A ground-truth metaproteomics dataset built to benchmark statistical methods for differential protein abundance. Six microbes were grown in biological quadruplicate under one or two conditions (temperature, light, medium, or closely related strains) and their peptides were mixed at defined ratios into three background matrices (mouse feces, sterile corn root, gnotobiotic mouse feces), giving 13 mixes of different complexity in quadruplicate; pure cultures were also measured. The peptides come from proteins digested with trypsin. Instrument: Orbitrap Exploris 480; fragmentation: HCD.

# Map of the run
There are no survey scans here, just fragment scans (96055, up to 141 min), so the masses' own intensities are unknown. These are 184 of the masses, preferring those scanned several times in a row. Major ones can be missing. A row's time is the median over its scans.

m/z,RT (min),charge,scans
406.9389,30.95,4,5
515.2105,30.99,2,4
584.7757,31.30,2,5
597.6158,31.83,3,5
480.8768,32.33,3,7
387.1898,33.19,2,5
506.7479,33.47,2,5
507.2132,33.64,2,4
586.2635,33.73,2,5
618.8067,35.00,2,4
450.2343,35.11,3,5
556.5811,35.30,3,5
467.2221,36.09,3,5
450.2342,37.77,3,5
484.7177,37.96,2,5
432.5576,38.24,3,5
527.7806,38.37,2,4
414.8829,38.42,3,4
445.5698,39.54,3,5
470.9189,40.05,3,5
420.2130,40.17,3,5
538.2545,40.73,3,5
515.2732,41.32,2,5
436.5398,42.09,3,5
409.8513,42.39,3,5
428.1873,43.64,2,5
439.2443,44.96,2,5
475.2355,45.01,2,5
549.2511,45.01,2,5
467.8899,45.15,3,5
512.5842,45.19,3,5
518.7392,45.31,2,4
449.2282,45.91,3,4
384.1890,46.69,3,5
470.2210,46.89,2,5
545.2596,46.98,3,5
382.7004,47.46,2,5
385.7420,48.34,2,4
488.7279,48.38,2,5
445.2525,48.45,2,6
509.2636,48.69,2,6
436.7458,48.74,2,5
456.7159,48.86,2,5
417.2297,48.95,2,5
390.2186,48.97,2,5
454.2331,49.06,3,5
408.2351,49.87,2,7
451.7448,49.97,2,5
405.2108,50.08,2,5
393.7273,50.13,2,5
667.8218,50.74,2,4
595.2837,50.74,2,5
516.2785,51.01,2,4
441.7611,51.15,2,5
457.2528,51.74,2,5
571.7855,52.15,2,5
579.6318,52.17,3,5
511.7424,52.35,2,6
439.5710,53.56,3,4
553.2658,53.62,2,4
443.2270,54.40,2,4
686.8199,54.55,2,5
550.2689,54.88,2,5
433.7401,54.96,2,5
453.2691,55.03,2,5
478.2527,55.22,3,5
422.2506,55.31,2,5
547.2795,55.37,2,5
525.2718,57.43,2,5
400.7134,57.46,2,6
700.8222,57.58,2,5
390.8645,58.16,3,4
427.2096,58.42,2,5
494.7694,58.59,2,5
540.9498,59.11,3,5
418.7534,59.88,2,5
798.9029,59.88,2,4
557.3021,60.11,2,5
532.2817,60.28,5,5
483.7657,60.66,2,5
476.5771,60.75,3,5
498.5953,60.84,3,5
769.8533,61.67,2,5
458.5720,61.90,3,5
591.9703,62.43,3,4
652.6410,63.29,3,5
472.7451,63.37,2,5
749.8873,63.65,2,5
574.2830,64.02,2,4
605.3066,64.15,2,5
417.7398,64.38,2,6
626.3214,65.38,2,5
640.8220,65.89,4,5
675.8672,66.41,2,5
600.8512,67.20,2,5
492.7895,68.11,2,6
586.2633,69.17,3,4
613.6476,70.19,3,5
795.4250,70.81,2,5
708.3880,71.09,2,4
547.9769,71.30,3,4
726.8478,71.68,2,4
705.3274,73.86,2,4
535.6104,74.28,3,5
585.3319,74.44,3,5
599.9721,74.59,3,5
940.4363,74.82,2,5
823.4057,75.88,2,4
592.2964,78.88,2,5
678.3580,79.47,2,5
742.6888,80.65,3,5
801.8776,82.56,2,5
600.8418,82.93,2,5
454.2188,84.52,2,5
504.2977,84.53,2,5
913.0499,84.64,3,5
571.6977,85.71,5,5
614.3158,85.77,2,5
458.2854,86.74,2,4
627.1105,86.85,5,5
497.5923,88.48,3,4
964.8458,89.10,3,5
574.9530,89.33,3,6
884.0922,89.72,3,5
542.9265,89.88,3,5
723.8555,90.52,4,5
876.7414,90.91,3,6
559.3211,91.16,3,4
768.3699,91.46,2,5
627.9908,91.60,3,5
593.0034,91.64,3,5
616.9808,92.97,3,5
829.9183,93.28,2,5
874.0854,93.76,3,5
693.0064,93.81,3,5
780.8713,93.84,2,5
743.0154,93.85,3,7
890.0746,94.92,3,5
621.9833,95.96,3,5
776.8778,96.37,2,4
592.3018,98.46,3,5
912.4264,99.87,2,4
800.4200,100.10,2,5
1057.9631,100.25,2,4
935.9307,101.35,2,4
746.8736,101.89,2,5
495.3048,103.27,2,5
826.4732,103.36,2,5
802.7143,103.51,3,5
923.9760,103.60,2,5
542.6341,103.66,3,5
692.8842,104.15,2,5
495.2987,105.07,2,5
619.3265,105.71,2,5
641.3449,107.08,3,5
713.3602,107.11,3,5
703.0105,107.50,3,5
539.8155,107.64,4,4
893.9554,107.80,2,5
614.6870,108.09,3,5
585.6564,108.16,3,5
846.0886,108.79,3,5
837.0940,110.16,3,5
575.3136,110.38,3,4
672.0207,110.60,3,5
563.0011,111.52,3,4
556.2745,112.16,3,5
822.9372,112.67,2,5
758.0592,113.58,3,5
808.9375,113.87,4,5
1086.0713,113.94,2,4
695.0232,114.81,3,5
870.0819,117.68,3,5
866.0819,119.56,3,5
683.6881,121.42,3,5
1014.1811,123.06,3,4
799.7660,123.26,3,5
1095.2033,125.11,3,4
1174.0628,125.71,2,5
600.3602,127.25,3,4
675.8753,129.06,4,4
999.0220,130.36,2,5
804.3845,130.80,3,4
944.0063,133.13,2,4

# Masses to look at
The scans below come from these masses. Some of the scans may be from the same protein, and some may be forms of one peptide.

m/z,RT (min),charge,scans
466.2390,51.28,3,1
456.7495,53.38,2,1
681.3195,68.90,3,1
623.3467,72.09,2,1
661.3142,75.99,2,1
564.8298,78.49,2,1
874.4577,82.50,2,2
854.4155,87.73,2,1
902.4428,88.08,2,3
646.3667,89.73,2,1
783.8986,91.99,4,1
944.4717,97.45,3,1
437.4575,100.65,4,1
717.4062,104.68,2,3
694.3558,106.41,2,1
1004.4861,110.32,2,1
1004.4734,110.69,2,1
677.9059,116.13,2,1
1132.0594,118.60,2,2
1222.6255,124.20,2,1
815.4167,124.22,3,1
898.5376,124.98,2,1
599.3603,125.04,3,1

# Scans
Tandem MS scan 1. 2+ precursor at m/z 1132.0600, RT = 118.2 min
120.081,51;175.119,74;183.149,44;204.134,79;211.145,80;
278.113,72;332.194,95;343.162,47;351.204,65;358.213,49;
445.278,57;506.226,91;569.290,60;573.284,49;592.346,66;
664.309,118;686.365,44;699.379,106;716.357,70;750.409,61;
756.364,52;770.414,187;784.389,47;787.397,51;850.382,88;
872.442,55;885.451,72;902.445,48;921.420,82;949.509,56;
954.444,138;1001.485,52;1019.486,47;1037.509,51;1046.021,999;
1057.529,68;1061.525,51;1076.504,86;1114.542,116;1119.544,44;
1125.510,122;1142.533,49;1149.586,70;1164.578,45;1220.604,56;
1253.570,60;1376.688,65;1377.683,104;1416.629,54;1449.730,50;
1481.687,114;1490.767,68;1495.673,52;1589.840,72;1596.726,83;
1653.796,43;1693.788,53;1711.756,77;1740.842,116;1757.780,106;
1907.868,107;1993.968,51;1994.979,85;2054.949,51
Hits:
* TAPPGVSGFNWAEAQSAFLQGK (very strong)
Fragment matches:
F immonium 120.081
y2 204.134
y3 332.194
internal PPGV 351.204
y4 445.278
y5 592.346
y13-H2O 2+ 716.357
y7 750.409
y9 949.509
y20-NH3 2+ 1037.509
y20 2+ 1046.021
y10-NH3 1061.525
b11 1114.542
y11 1149.586
y13 1449.730
b15-H2O 1495.673
y15 1653.796
y16 1740.842
y19 1993.968
y19 isotope 1994.979
Likely co-fragmented peptide: IPFPVDDGGFYTADAPGLEGAR [z=2] - y1 175.119, b2 211.145, b3 358.213, y7 699.379, y8 770.414, b7 784.389, y11 1057.529, y16 1596.726, y17 1711.756, y19 1907.868, y20 2054.949

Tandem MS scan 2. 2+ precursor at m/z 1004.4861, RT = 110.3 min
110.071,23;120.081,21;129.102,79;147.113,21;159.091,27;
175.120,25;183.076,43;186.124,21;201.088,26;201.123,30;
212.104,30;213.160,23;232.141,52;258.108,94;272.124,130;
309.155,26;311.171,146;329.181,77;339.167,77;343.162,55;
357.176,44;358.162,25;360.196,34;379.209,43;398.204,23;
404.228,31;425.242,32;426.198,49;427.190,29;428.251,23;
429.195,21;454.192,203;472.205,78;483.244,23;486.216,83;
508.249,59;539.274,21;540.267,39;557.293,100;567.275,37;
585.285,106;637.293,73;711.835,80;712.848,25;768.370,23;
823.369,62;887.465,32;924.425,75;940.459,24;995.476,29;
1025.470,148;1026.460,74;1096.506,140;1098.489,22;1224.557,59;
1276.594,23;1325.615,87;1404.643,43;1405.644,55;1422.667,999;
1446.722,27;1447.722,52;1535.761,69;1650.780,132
Hits:
* EAGVDLPTQATTWEEFGR as its M+1 isotope (strong)
Fragment matches:
F immonium 120.081
W immonium 159.091
y1 175.120
b2-H2O 183.076
b2 201.088
y2 232.141
b3 258.108
internal GVD 272.124
a4 329.181
b4-H2O 339.167
internal AGVD 343.162
b4 357.176
y3 379.209
internal PTQA 398.204
internal VDLP 425.242
b5-H2O 454.192
b5 472.205
y4 508.249
a6 557.293
b6-H2O 567.275
b6 585.285
y5 637.293
y12 2+ 711.835
y13 2+ 768.370
y6 823.369
y7 924.425
p-NH3 2+ 995.476
y8 1025.470
y9 1096.506
y10 1224.557
y11 1325.615
y12-H2O 1404.643
y12-NH3 1405.644
y12 1422.667
y13 1535.761
y14 1650.780

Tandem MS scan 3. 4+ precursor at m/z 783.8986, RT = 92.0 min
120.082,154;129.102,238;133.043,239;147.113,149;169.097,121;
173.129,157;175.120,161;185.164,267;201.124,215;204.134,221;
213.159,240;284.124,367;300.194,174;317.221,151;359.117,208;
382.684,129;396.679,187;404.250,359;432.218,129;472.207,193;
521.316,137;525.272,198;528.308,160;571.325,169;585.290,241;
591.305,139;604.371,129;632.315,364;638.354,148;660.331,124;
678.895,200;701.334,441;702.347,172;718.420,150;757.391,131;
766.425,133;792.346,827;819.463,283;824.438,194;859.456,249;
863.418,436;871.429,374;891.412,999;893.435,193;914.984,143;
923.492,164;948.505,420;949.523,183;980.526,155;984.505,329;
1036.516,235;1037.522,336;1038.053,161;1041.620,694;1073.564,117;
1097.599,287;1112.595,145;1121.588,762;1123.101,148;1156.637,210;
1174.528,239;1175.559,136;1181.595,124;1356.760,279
Hits:
* FREAGAC(cam)VPADIQALDKNDIETNTVSLGK (very strong)
Fragment matches:
F immonium 120.082
y1-H2O 129.102
C(cam) immonium 133.043
y1 147.113
internal PA 169.097
internal TV-CO 173.129
internal TV 201.124
y2 204.134
internal PAD 284.124
y3-NH3 300.194
y3 317.221
b7 2+ 396.679
y4 404.250
internal NDIE 472.207
internal PADIQ 525.272
y6 604.371
b6 632.315
y7 718.420
b7 792.346
y8 819.463
y16 2+ 859.456
a8 863.418
b8 891.412
y17-NH3 2+ 914.984
y17 2+ 923.492
y9 948.505
b19 2+ 1036.516
y19 2+ 1037.522
y21-H2O 2+ 1112.595
y21 2+ 1121.588
b11 1174.528

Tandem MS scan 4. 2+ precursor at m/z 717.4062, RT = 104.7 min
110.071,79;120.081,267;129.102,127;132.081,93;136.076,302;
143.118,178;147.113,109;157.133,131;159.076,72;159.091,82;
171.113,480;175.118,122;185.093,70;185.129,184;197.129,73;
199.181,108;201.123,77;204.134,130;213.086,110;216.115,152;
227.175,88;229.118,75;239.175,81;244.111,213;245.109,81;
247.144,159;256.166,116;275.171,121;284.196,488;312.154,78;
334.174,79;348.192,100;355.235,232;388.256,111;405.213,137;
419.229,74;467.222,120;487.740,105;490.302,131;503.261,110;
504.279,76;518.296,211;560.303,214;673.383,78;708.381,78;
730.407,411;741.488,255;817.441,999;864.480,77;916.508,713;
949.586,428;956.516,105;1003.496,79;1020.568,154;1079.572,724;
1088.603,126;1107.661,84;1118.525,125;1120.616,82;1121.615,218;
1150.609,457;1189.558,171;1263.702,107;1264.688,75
Hits:
* VALAYVSGLGDLAGK (very strong)
Fragment matches:
y1-H2O 129.102
Y immonium 136.076
a2 143.118
y1 147.113
internal AL-CO 157.133
b2 171.113
internal AL 185.129
internal DL-CO 201.123
y2 204.134
internal DL 229.118
internal ALA 256.166
y3 275.171
b3 284.196
internal AYV 334.174
internal LAY 348.192
b4 355.235
y4 388.256
internal ALAY 419.229
a5 490.302
b5 518.296
y6 560.303
y7 673.383
y8 730.407
y9 817.441
y10 916.508
y11 1079.572
y12 1150.609
y13 1263.702

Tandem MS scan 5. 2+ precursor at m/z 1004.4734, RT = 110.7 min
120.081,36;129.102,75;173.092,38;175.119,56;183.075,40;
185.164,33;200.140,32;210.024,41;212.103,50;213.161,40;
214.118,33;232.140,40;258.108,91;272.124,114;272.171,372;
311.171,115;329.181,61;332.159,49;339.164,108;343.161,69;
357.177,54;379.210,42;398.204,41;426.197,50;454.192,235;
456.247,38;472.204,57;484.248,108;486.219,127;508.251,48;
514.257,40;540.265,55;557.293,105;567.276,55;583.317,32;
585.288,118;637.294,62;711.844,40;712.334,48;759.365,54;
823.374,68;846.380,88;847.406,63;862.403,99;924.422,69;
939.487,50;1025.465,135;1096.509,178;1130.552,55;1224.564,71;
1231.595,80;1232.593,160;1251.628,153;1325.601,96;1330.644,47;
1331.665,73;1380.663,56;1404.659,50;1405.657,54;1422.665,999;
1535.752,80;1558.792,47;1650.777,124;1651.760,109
Hits:
* EAGVDLPTQATTWEEFGR as its M+1 isotope (very strong)
Fragment matches:
F immonium 120.081
a2 173.092
y1 175.119
b2-H2O 183.075
y2 232.140
b3 258.108
internal GVD 272.124
a4 329.181
b4-H2O 339.164
internal AGVD 343.161
b4 357.177
y3 379.210
internal PTQA 398.204
b5-H2O 454.192
b5 472.204
y4 508.251
a6 557.293
b6-H2O 567.276
b6 585.288
y5 637.294
y6 823.374
y7 924.422
y8 1025.465
y9 1096.509
y10 1224.564
y11 1325.601
y12-H2O 1404.659
y12-H2O isotope 1405.657
y12 1422.665
y13 1535.752
y14 1650.777

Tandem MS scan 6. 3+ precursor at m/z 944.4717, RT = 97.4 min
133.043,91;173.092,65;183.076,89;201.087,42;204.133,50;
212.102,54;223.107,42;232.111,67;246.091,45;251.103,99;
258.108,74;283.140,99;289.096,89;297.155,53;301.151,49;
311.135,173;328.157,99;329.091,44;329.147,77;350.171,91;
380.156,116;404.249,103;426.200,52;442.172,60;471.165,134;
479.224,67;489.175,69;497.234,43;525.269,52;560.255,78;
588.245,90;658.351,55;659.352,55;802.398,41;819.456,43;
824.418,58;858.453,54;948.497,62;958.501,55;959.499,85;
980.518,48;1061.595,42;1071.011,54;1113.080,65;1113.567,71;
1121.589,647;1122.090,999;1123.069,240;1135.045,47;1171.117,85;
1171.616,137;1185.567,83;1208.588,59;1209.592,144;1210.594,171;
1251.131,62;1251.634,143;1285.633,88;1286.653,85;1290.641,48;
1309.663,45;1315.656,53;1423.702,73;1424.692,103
Hits:
* ESGAC(cam)VPADVQALDKNDIETNTVSLGK (weak)
Fragment matches:
C(cam) immonium 133.043
y2 204.133
y4 404.249
y8 819.456
y9 948.497
y10 1061.595
y12 1290.641

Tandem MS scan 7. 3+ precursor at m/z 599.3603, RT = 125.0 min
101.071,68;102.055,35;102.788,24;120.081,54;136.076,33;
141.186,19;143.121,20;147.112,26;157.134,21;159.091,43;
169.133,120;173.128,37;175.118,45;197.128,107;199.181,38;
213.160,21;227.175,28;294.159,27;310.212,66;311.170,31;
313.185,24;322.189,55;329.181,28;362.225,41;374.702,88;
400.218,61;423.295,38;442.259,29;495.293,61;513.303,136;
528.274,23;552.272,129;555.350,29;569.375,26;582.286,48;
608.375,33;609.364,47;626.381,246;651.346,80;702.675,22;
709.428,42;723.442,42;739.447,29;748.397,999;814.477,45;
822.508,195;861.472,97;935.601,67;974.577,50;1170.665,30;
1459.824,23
Hits:
* ISQLALPVIIPVTEFR (very strong)
Fragment matches:
Q immonium 101.071
E immonium 102.055
F immonium 120.081
internal PV-CO 169.133
a2 173.128
y1 175.118
internal PV 197.128
internal II-CO 199.181
internal VI 213.160
internal II 227.175
internal LPV 310.212
b3-H2O 311.170
internal QLA 313.185
y2 322.189
b3 329.181
y6 2+ 374.702
internal SQLA 400.218
internal LPVI 423.295
b4 442.259
b5-H2O 495.293
b5 513.303
y4 552.272
b6-H2O 608.375
b6-NH3 609.364
b6 626.381
y5 651.346
b7 723.442
y6 748.397
b8 822.508
y7 861.472
b9 935.601
y8 974.577
y10 1170.665

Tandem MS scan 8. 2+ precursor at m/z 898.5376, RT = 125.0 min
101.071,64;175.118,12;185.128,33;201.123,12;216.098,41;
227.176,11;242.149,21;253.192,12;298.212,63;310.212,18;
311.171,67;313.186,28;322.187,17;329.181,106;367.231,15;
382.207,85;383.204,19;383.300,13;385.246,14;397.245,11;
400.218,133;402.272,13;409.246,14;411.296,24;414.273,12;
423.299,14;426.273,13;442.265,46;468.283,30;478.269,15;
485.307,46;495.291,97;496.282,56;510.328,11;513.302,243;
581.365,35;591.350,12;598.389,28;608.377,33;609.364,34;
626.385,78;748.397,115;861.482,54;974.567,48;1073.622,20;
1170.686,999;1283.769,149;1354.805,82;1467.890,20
The same neutral mass as scan 7, at another charge and at about the same time. The peaks in common include that scan's b5, b6, y1, y2, y6, y7, y8 and y10.
Hits:
* ISQLALPVIIPVTEFR (very strong)
Fragment matches:
Q immonium 101.071
y1 175.118
internal LA 185.128
b2 201.123
internal SQ 216.098
internal II 227.176
internal QL 242.149
internal LAL 298.212
internal LPV 310.212
b3-H2O 311.171
internal QLA 313.186
y2 322.187
b3 329.181
internal SQLA 400.218
a4 414.273
internal LPVI 423.299
internal QLAL 426.273
b4 442.265
a5 485.307
b5-H2O 495.291
b5 513.302
a6 598.389
b6-H2O 608.377
b6-NH3 609.364
b6 626.385
y6 748.397
y7 861.482
y8 974.567
y10 1170.686
y11 1283.769
y12 1354.805
y13 1467.890

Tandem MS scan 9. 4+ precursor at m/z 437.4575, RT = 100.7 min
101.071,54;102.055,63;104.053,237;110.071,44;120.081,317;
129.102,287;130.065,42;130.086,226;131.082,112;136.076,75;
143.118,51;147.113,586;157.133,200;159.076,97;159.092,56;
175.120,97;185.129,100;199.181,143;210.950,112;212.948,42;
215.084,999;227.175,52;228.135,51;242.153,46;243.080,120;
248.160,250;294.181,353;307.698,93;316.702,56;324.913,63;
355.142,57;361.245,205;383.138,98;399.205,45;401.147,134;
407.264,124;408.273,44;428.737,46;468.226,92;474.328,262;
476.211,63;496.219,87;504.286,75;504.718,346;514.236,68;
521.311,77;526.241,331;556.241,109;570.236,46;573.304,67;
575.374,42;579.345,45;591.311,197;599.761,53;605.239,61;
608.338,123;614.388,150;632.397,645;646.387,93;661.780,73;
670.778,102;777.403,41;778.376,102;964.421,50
Hits: no confident match

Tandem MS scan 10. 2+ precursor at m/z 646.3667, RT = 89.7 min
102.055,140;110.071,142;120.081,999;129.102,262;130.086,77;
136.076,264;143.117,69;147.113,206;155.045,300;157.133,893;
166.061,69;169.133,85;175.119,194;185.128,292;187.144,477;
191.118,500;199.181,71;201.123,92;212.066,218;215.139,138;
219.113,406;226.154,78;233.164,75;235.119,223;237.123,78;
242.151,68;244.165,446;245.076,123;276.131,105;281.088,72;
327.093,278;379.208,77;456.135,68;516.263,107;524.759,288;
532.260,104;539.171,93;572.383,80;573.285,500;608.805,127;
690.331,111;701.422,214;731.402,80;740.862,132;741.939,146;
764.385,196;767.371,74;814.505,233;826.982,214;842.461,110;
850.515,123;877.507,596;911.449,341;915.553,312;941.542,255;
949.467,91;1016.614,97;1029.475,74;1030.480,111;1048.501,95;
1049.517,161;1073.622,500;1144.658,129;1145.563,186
Hits:
* FAGTTLEVNLVK (very strong)
Fragment matches:
E immonium 102.055
F immonium 120.081
y1-H2O 129.102
y1-NH3 130.086
y1 147.113
a2 191.118
b2 219.113
b3 276.131
y5 572.383
y6 701.422
y7 814.505
y8 915.553
y10 1073.622
y11 1144.658

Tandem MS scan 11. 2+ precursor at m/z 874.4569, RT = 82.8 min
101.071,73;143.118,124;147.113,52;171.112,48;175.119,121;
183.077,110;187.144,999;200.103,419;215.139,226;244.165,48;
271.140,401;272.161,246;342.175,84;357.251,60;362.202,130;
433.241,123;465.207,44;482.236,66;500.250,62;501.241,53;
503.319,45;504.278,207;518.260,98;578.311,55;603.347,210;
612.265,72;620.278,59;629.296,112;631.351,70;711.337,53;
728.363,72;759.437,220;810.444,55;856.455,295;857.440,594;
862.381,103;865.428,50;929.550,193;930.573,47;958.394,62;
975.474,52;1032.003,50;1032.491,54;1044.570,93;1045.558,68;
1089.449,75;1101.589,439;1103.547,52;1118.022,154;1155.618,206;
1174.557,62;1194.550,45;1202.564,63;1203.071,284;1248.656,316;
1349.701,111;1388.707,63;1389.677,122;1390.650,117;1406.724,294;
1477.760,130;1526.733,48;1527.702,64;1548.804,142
Hits:
* AQAAGTFGDGLGVVAASQK (very strong)
Fragment matches:
Q immonium 101.071
internal GL-CO 143.118
y1 147.113
internal GL 171.112
b2-NH3 183.077
b2 200.103
b3 271.140
b4 342.175
y3 362.202
y4 433.241
b6-H2O 482.236
b6 500.250
y5 504.278
y6 603.347
b7-H2O 629.296
y8 759.437
y10 929.550
y11 1044.570
y12 1101.589
y13 1248.656
y14 1349.701
y15-H2O 1388.707
y15 1406.724
y16 1477.760
y17 1548.804

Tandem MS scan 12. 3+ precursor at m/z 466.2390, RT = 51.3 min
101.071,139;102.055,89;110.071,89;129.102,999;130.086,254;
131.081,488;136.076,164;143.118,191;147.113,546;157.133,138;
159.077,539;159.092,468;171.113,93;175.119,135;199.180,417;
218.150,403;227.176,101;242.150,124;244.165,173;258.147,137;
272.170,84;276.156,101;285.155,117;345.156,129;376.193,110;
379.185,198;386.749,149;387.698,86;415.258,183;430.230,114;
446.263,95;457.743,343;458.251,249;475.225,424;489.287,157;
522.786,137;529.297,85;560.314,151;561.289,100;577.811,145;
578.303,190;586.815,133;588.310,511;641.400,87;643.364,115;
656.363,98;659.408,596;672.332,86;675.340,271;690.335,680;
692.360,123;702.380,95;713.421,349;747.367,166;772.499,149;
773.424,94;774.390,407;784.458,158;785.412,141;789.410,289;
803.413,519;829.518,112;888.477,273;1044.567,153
Hits:
* AGTEIGHVAIDGEK (weak)
Fragment matches:
a2 101.071
E immonium 102.055
H immonium 110.071
y1-H2O 129.102
y1-NH3 130.086
y1 147.113
y2-H2O 258.147
y2 276.156
y5 561.289
b8-H2O 747.367

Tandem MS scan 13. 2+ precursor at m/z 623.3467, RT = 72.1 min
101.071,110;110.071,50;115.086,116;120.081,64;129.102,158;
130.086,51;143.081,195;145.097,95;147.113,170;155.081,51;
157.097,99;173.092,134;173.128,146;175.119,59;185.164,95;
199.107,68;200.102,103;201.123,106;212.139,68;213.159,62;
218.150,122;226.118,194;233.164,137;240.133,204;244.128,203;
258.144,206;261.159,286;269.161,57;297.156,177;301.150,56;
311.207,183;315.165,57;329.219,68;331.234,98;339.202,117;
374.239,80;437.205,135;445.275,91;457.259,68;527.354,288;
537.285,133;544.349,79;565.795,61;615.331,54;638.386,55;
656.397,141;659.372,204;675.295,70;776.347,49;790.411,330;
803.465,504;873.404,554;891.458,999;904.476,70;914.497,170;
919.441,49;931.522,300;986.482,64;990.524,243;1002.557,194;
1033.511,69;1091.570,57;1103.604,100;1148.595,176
Hits:
* AATAQFEPVLAK (very strong)
Fragment matches:
Q immonium 101.071
a2 115.086
F immonium 120.081
y1-H2O 129.102
y1-NH3 130.086
b2 143.081
y1 147.113
y2-NH3 201.123
y2 218.150
b3-H2O 226.118
b3 244.128
b4-H2O 297.156
internal TAQ 301.150
b4 315.165
y3 331.234
y8-H2O 2+ 457.259
y5 527.354
y6-H2O 638.386
y6 656.397
y7 803.465
y8-NH3 914.497
y8 931.522
y9 1002.557
y10 1103.604
Likely co-fragmented peptide: VGTVTMDVAGAVK [z=2] - b2 157.097, b3 258.144, y4 374.239, y5 445.275, y7 659.372, y8 790.411, y9 891.458, y10 990.524, y11 1091.570, y12 1148.595

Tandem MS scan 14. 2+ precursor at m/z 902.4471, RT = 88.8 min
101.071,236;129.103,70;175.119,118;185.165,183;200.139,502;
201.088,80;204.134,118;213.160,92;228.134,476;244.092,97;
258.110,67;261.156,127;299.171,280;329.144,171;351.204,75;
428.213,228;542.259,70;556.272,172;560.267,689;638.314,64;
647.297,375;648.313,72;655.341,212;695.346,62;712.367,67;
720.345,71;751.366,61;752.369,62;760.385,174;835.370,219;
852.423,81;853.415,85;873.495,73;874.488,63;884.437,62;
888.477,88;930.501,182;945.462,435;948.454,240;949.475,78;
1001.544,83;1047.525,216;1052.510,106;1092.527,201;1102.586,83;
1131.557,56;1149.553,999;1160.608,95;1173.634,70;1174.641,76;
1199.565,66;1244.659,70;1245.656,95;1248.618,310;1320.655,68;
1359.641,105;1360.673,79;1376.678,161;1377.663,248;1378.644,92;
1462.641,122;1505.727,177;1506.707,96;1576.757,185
Hits:
* NIAEQVGFGQLSPSDGGK (very strong)
Fragment matches:
Q immonium 101.071
y1-H2O 129.103
a2 200.139
internal AE 201.088
y2 204.134
b2 228.134
internal EQ 258.110
y3 261.156
b3 299.171
internal AEQ 329.144
b4 428.213
y6-H2O 542.259
b5 556.272
y6 560.267
b6-NH3 638.314
y7 647.297
b6 655.341
b7 712.367
y8 760.385
y10 945.462
y11 1092.527
y12 1149.553
y13 1248.618
y14-NH3 1359.641
y14 1376.678
y15 1505.727
y16 1576.757

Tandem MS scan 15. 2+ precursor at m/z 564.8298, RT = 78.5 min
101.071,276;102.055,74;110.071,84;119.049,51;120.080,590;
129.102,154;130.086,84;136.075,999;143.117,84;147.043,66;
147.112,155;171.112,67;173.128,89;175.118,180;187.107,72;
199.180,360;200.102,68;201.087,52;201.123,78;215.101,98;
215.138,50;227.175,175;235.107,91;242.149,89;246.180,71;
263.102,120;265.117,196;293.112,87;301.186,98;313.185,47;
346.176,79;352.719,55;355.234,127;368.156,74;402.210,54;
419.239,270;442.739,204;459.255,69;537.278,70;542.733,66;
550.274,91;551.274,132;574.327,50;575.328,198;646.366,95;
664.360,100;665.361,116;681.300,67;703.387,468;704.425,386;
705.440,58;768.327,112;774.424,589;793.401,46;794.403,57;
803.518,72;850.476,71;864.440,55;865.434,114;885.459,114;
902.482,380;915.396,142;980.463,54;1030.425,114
Hits:
* LLQAGAGVPFR (very strong)
Fragment matches:
Q immonium 101.071
F immonium 120.080
y1 175.118
a2 199.180
internal AGA 200.102
b2 227.175
internal LQA 313.185
b3 355.234
y3-NH3 402.210
y3 419.239
y5 575.328
y6 646.366
y7 703.387
y8 774.424
y9-NH3 885.459
y9 902.482

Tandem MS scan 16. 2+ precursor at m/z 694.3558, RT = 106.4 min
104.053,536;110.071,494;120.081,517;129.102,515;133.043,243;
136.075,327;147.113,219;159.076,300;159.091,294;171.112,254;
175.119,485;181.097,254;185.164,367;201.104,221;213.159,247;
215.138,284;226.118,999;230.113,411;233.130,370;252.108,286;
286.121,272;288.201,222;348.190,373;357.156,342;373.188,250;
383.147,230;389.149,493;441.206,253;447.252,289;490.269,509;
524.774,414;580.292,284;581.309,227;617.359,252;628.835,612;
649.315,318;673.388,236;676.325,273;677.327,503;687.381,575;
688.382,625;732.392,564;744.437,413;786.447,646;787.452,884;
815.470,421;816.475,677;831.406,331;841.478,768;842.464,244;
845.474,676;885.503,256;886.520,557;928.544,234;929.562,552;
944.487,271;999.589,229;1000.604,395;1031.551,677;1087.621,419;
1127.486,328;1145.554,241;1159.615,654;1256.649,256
Hits:
* MPGAWLDAVVGSGK (very strong)
Fragment matches:
M immonium 104.053
y1-H2O 129.102
y1 147.113
W immonium 159.091
a2 201.104
internal PGA 226.118
b3 286.121
y4 348.190
b4 357.156
y5 447.252
y7 617.359
y13 2+ 628.835
y8 732.392
y9 845.474
y10 1031.551
y12 1159.615
y13 1256.649
Likely co-fragmented peptide: TGAASALAAVLAASGR [z=2] - b2 159.076, y1 175.119, b3 230.113, y8 744.437, y9 815.470, y11 999.589

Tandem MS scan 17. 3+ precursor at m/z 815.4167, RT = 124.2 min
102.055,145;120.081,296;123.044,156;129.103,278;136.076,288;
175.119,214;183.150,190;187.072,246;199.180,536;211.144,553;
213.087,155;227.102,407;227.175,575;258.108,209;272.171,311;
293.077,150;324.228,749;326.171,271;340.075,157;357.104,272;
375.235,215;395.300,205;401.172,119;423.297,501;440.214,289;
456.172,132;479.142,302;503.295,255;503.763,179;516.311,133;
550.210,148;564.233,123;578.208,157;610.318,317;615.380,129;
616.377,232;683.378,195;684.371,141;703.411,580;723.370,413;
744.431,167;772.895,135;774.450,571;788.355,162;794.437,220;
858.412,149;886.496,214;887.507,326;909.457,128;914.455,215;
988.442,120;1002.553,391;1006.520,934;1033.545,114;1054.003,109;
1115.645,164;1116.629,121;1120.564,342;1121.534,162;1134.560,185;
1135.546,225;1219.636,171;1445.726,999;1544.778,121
Hits:
* NANTPVWTSLLLGYGSSPLGPDGK (weak)
Fragment matches:
y1-H2O 129.103
Y immonium 136.076
b4 401.172
y7 683.378
y10 914.455
y12 1134.560

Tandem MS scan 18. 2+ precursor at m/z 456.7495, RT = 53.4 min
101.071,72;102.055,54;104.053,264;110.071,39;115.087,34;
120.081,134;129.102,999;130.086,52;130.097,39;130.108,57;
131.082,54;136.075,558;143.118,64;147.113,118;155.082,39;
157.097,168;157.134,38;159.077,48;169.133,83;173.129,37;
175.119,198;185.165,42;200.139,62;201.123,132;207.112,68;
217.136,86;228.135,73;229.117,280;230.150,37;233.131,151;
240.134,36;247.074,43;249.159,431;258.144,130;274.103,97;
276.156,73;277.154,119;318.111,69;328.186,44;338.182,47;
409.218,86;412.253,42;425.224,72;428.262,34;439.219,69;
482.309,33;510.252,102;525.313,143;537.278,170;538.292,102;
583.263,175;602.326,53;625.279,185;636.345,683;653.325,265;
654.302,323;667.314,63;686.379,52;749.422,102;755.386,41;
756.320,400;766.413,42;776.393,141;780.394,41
Hits:
* YIVQYAR (very strong)
Fragment matches:
Q immonium 101.071
Y immonium 136.075
y1 175.119
a2 249.159
b2 277.154
y3 409.218
y4 537.278
y5 636.345
y6 749.422
Likely co-fragmented peptide: GVMDAYEK [z=2] - y1 147.113, b2 157.097, y2 276.156, y3 439.219, y4 510.252, y5 625.279, y6 756.320

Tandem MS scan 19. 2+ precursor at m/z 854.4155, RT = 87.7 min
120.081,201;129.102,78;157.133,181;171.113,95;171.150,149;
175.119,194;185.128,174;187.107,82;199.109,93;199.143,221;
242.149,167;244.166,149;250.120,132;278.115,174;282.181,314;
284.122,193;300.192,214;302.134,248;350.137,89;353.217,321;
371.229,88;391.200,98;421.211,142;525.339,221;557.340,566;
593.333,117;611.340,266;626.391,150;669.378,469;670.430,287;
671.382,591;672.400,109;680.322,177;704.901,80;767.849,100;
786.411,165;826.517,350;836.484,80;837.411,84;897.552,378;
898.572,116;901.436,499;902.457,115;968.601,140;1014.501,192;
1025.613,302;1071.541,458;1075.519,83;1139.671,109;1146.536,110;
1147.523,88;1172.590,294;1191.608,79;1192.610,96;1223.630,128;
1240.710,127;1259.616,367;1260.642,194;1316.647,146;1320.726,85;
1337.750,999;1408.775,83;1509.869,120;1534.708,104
Hits:
* VSDFSTGIDDPSQLAR (very strong)
Fragment matches:
F immonium 120.081
y1 175.119
b2 187.107
b3-H2O 284.122
b3 302.134
internal SDF 350.137
y6 671.382
y7 786.411
y8 901.436
y10 1071.541
y11 1172.590
y12 1259.616
Likely co-fragmented peptide: VVTAPTNGAAGVIPATIR [z=2] - b2 199.143, b3 300.192, b4 371.229, y5 557.340, y8 826.517, y9 897.552, y11 1025.613, y14 1337.750

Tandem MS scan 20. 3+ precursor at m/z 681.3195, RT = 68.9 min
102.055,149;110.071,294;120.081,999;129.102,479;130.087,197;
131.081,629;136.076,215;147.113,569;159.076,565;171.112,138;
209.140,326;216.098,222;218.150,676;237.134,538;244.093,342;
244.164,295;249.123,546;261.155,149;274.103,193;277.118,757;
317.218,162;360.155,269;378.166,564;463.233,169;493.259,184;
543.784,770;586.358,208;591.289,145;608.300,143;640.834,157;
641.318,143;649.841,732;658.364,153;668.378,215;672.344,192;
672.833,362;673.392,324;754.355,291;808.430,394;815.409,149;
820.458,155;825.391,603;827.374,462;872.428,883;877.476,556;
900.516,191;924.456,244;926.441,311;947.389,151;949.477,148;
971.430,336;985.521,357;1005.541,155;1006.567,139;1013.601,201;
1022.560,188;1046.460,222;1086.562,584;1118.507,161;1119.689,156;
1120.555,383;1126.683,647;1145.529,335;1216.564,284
Hits:
* SAAGFAHSNQFVAYQAMNK (very strong)
Fragment matches:
H immonium 110.071
F immonium 120.081
y1-H2O 129.102
y1-NH3 130.087
y2 2+ 131.081
Y immonium 136.076
y1 147.113
b2 159.076
y2 261.155
y4 463.233
y5 591.289
y6 754.355
y7 825.391
y8 924.456
b10 971.430
b11 1118.507
Likely co-fragmented peptide: HVIIGSNSVVLPK [z=2] - b2 237.134, y2 244.164, b8 808.430, y9 900.516, b10 1006.567, y10 1013.601, y11 1126.683

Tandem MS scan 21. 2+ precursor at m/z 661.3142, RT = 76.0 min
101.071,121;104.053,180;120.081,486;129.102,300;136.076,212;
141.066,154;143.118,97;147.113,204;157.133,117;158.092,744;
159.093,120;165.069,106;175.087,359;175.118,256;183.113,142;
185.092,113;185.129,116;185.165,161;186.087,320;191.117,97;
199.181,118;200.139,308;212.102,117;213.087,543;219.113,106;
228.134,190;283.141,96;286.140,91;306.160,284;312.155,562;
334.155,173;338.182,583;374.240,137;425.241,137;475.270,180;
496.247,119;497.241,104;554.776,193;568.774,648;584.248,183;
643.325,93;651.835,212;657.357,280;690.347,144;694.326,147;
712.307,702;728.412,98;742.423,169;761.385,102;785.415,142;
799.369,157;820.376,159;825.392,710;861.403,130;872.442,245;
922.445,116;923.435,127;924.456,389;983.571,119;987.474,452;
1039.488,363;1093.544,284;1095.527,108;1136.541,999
Hits:
* NAPDVIQMDYR (very strong)
Fragment matches:
Q immonium 101.071
M immonium 104.053
Y immonium 136.076
a2 158.092
y1 175.118
internal PD-CO 185.092
b2 186.087
internal PD 213.087
b3 283.141
internal PDV 312.155
y2 338.182
internal PDVI 425.241
y9 2+ 568.774
y4 584.248
y5 712.307
y6 825.392
y7 924.456
y8 1039.488
y9 1136.541

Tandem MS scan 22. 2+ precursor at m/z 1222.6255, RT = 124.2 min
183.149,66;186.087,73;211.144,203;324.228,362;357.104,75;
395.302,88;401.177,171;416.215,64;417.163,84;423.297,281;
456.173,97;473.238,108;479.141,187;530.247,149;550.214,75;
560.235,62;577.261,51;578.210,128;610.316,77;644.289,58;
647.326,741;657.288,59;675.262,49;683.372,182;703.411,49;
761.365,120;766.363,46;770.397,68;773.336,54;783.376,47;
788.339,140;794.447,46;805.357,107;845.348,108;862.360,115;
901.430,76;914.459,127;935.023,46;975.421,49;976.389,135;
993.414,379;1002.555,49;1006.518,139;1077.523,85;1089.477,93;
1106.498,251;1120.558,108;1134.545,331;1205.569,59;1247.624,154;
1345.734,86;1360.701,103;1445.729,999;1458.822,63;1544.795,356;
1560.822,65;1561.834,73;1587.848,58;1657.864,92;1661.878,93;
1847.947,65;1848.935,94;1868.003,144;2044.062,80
Hits:
* NANTPVWTSLLLGYGSSPLGPDGK (very strong)
Fragment matches:
b2 186.087
b4 401.177
y4 416.215
y5 473.238
y7 683.372
b7-NH3 766.363
y8 770.397
b7 783.376
y10 914.459
y11 1077.523
y12 1134.545
y13 1247.624
y14 1360.701
y16 1560.822
y16 isotope 1561.834
y17 1661.878
y18 1847.947
y18 isotope 1848.935
y20 2044.062

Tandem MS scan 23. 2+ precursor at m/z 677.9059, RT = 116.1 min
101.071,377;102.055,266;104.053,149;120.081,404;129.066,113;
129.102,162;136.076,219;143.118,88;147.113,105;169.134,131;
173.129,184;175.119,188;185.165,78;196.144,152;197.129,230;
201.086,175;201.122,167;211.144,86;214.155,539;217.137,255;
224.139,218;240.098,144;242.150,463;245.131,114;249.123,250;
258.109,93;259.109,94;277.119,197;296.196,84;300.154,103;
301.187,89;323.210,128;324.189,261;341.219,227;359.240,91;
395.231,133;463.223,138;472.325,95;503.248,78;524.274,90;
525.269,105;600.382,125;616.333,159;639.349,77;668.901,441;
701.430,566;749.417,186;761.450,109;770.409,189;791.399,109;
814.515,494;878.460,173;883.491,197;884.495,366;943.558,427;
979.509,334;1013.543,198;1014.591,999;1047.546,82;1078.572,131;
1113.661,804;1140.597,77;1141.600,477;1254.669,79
Hits:
* QLVAEITQILAR (very strong)
Fragment matches:
a1 101.071
E immonium 102.055
y1 175.119
internal AE 201.086
a2 214.155
b2-H2O 224.139
b2 242.150
internal VAE 300.154
b3-H2O 323.210
b3-NH3 324.189
b3 341.219
y3 359.240
b4-NH3 395.231
y4 472.325
b5-NH3 524.274
y5 600.382
p-H2O 2+ 668.901
y6 701.430
y7 814.515
b8 883.491
y8 943.558
y9 1014.591
y10 1113.661

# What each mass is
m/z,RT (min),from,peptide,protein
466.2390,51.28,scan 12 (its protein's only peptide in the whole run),AGTEIGHVAIDGEK (uncertain),"Acetyltransferase (Q1MN17), if the peptide is right (rests on one peptide)"
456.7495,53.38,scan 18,YIVQYAR,ATP-binding component of ABC transporter (Q1MN73)
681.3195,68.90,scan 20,SAAGFAHSNQFVAYQAMNK,ATP-binding component of ABC transporter (Q1MN73)
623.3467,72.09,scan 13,AATAQFEPVLAK,Substrate-binding component of ABC transporter (Q1M597)
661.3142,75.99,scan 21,NAPDVIQMDYR,ATP-binding component of ABC transporter (Q1MN73)
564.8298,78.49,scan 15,LLQAGAGVPFR,Substrate-binding component of ABC transporter (Q1M597)
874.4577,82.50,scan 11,AQAAGTFGDGLGVVAASQK,Substrate-binding component of ABC transporter (Q1M597)
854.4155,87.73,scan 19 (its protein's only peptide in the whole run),VSDFSTGIDDPSQLAR,Glycerophosphoryl diester phosphodiesterase (Q1MJS3) (rests on one peptide)
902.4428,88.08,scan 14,NIAEQVGFGQLSPSDGGK,ATP-binding component of ABC transporter (Q1MN73)
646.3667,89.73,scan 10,FAGTTLEVNLVK,Substrate-binding component of ABC transporter (Q1M597)
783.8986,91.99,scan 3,FREAGAC(cam)VPADIQALDKNDIETNTVSLGK,ATP-binding component of ABC transporter (Q1MN73)
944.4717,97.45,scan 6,ESGAC(cam)VPADVQALDKNDIETNTVSLGK (uncertain),"a variant or close relative of ATP-binding component of ABC transporter (Q1MN73), if the peptide is right"
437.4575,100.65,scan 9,unassigned,-
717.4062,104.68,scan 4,VALAYVSGLGDLAGK,ATP-binding component of ABC transporter (Q1MN73)
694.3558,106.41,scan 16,MPGAWLDAVVGSGK,Substrate-binding component of ABC transporter (Q1M597)
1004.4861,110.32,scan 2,EAGVDLPTQATTWEEFGR as its M+1 isotope,ATP-binding component of ABC transporter (Q1MN73)
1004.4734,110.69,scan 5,EAGVDLPTQATTWEEFGR as its M+1 isotope,ATP-binding component of ABC transporter (Q1MN73)
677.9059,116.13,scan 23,QLVAEITQILAR,ATP-binding component of ABC transporter (Q1MN73)
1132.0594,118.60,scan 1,TAPPGVSGFNWAEAQSAFLQGK,Substrate-binding component of ABC transporter (Q1M597)
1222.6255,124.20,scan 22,NANTPVWTSLLLGYGSSPLGPDGK,Substrate-binding component of ABC transporter (Q1M597)
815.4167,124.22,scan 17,NANTPVWTSLLLGYGSSPLGPDGK (uncertain),"Substrate-binding component of ABC transporter (Q1M597), if the peptide is right"
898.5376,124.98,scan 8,ISQLALPVIIPVTEFR,Substrate-binding component of ABC transporter (Q1M597)
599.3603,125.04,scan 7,ISQLALPVIIPVTEFR,Substrate-binding component of ABC transporter (Q1M597)

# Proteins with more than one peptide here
- Scans 1, 7, 8, 10, 11, 13, 15, 16 and 22: 8 peptides of Substrate-binding component of ABC transporter (pRL120006, Q1M597, Rhizobium johnstonii). These scans cover residues 39-50, 211-234, 256-277, 314-332, 352-362, 377-406 and 428-439 of its 442 residues. Scan 17 may belong here too.
- Scans 2, 3, 4, 5, 14, 18, 20, 21 and 23: 8 peptides of ATP-binding component of ABC transporter (RL0091, Q1MN73, Rhizobium johnstonii). These scans cover residues 86-103, 158-175, 237-284, 366-380 and 398-427 of its 428 residues. Scan 6 may belong here too.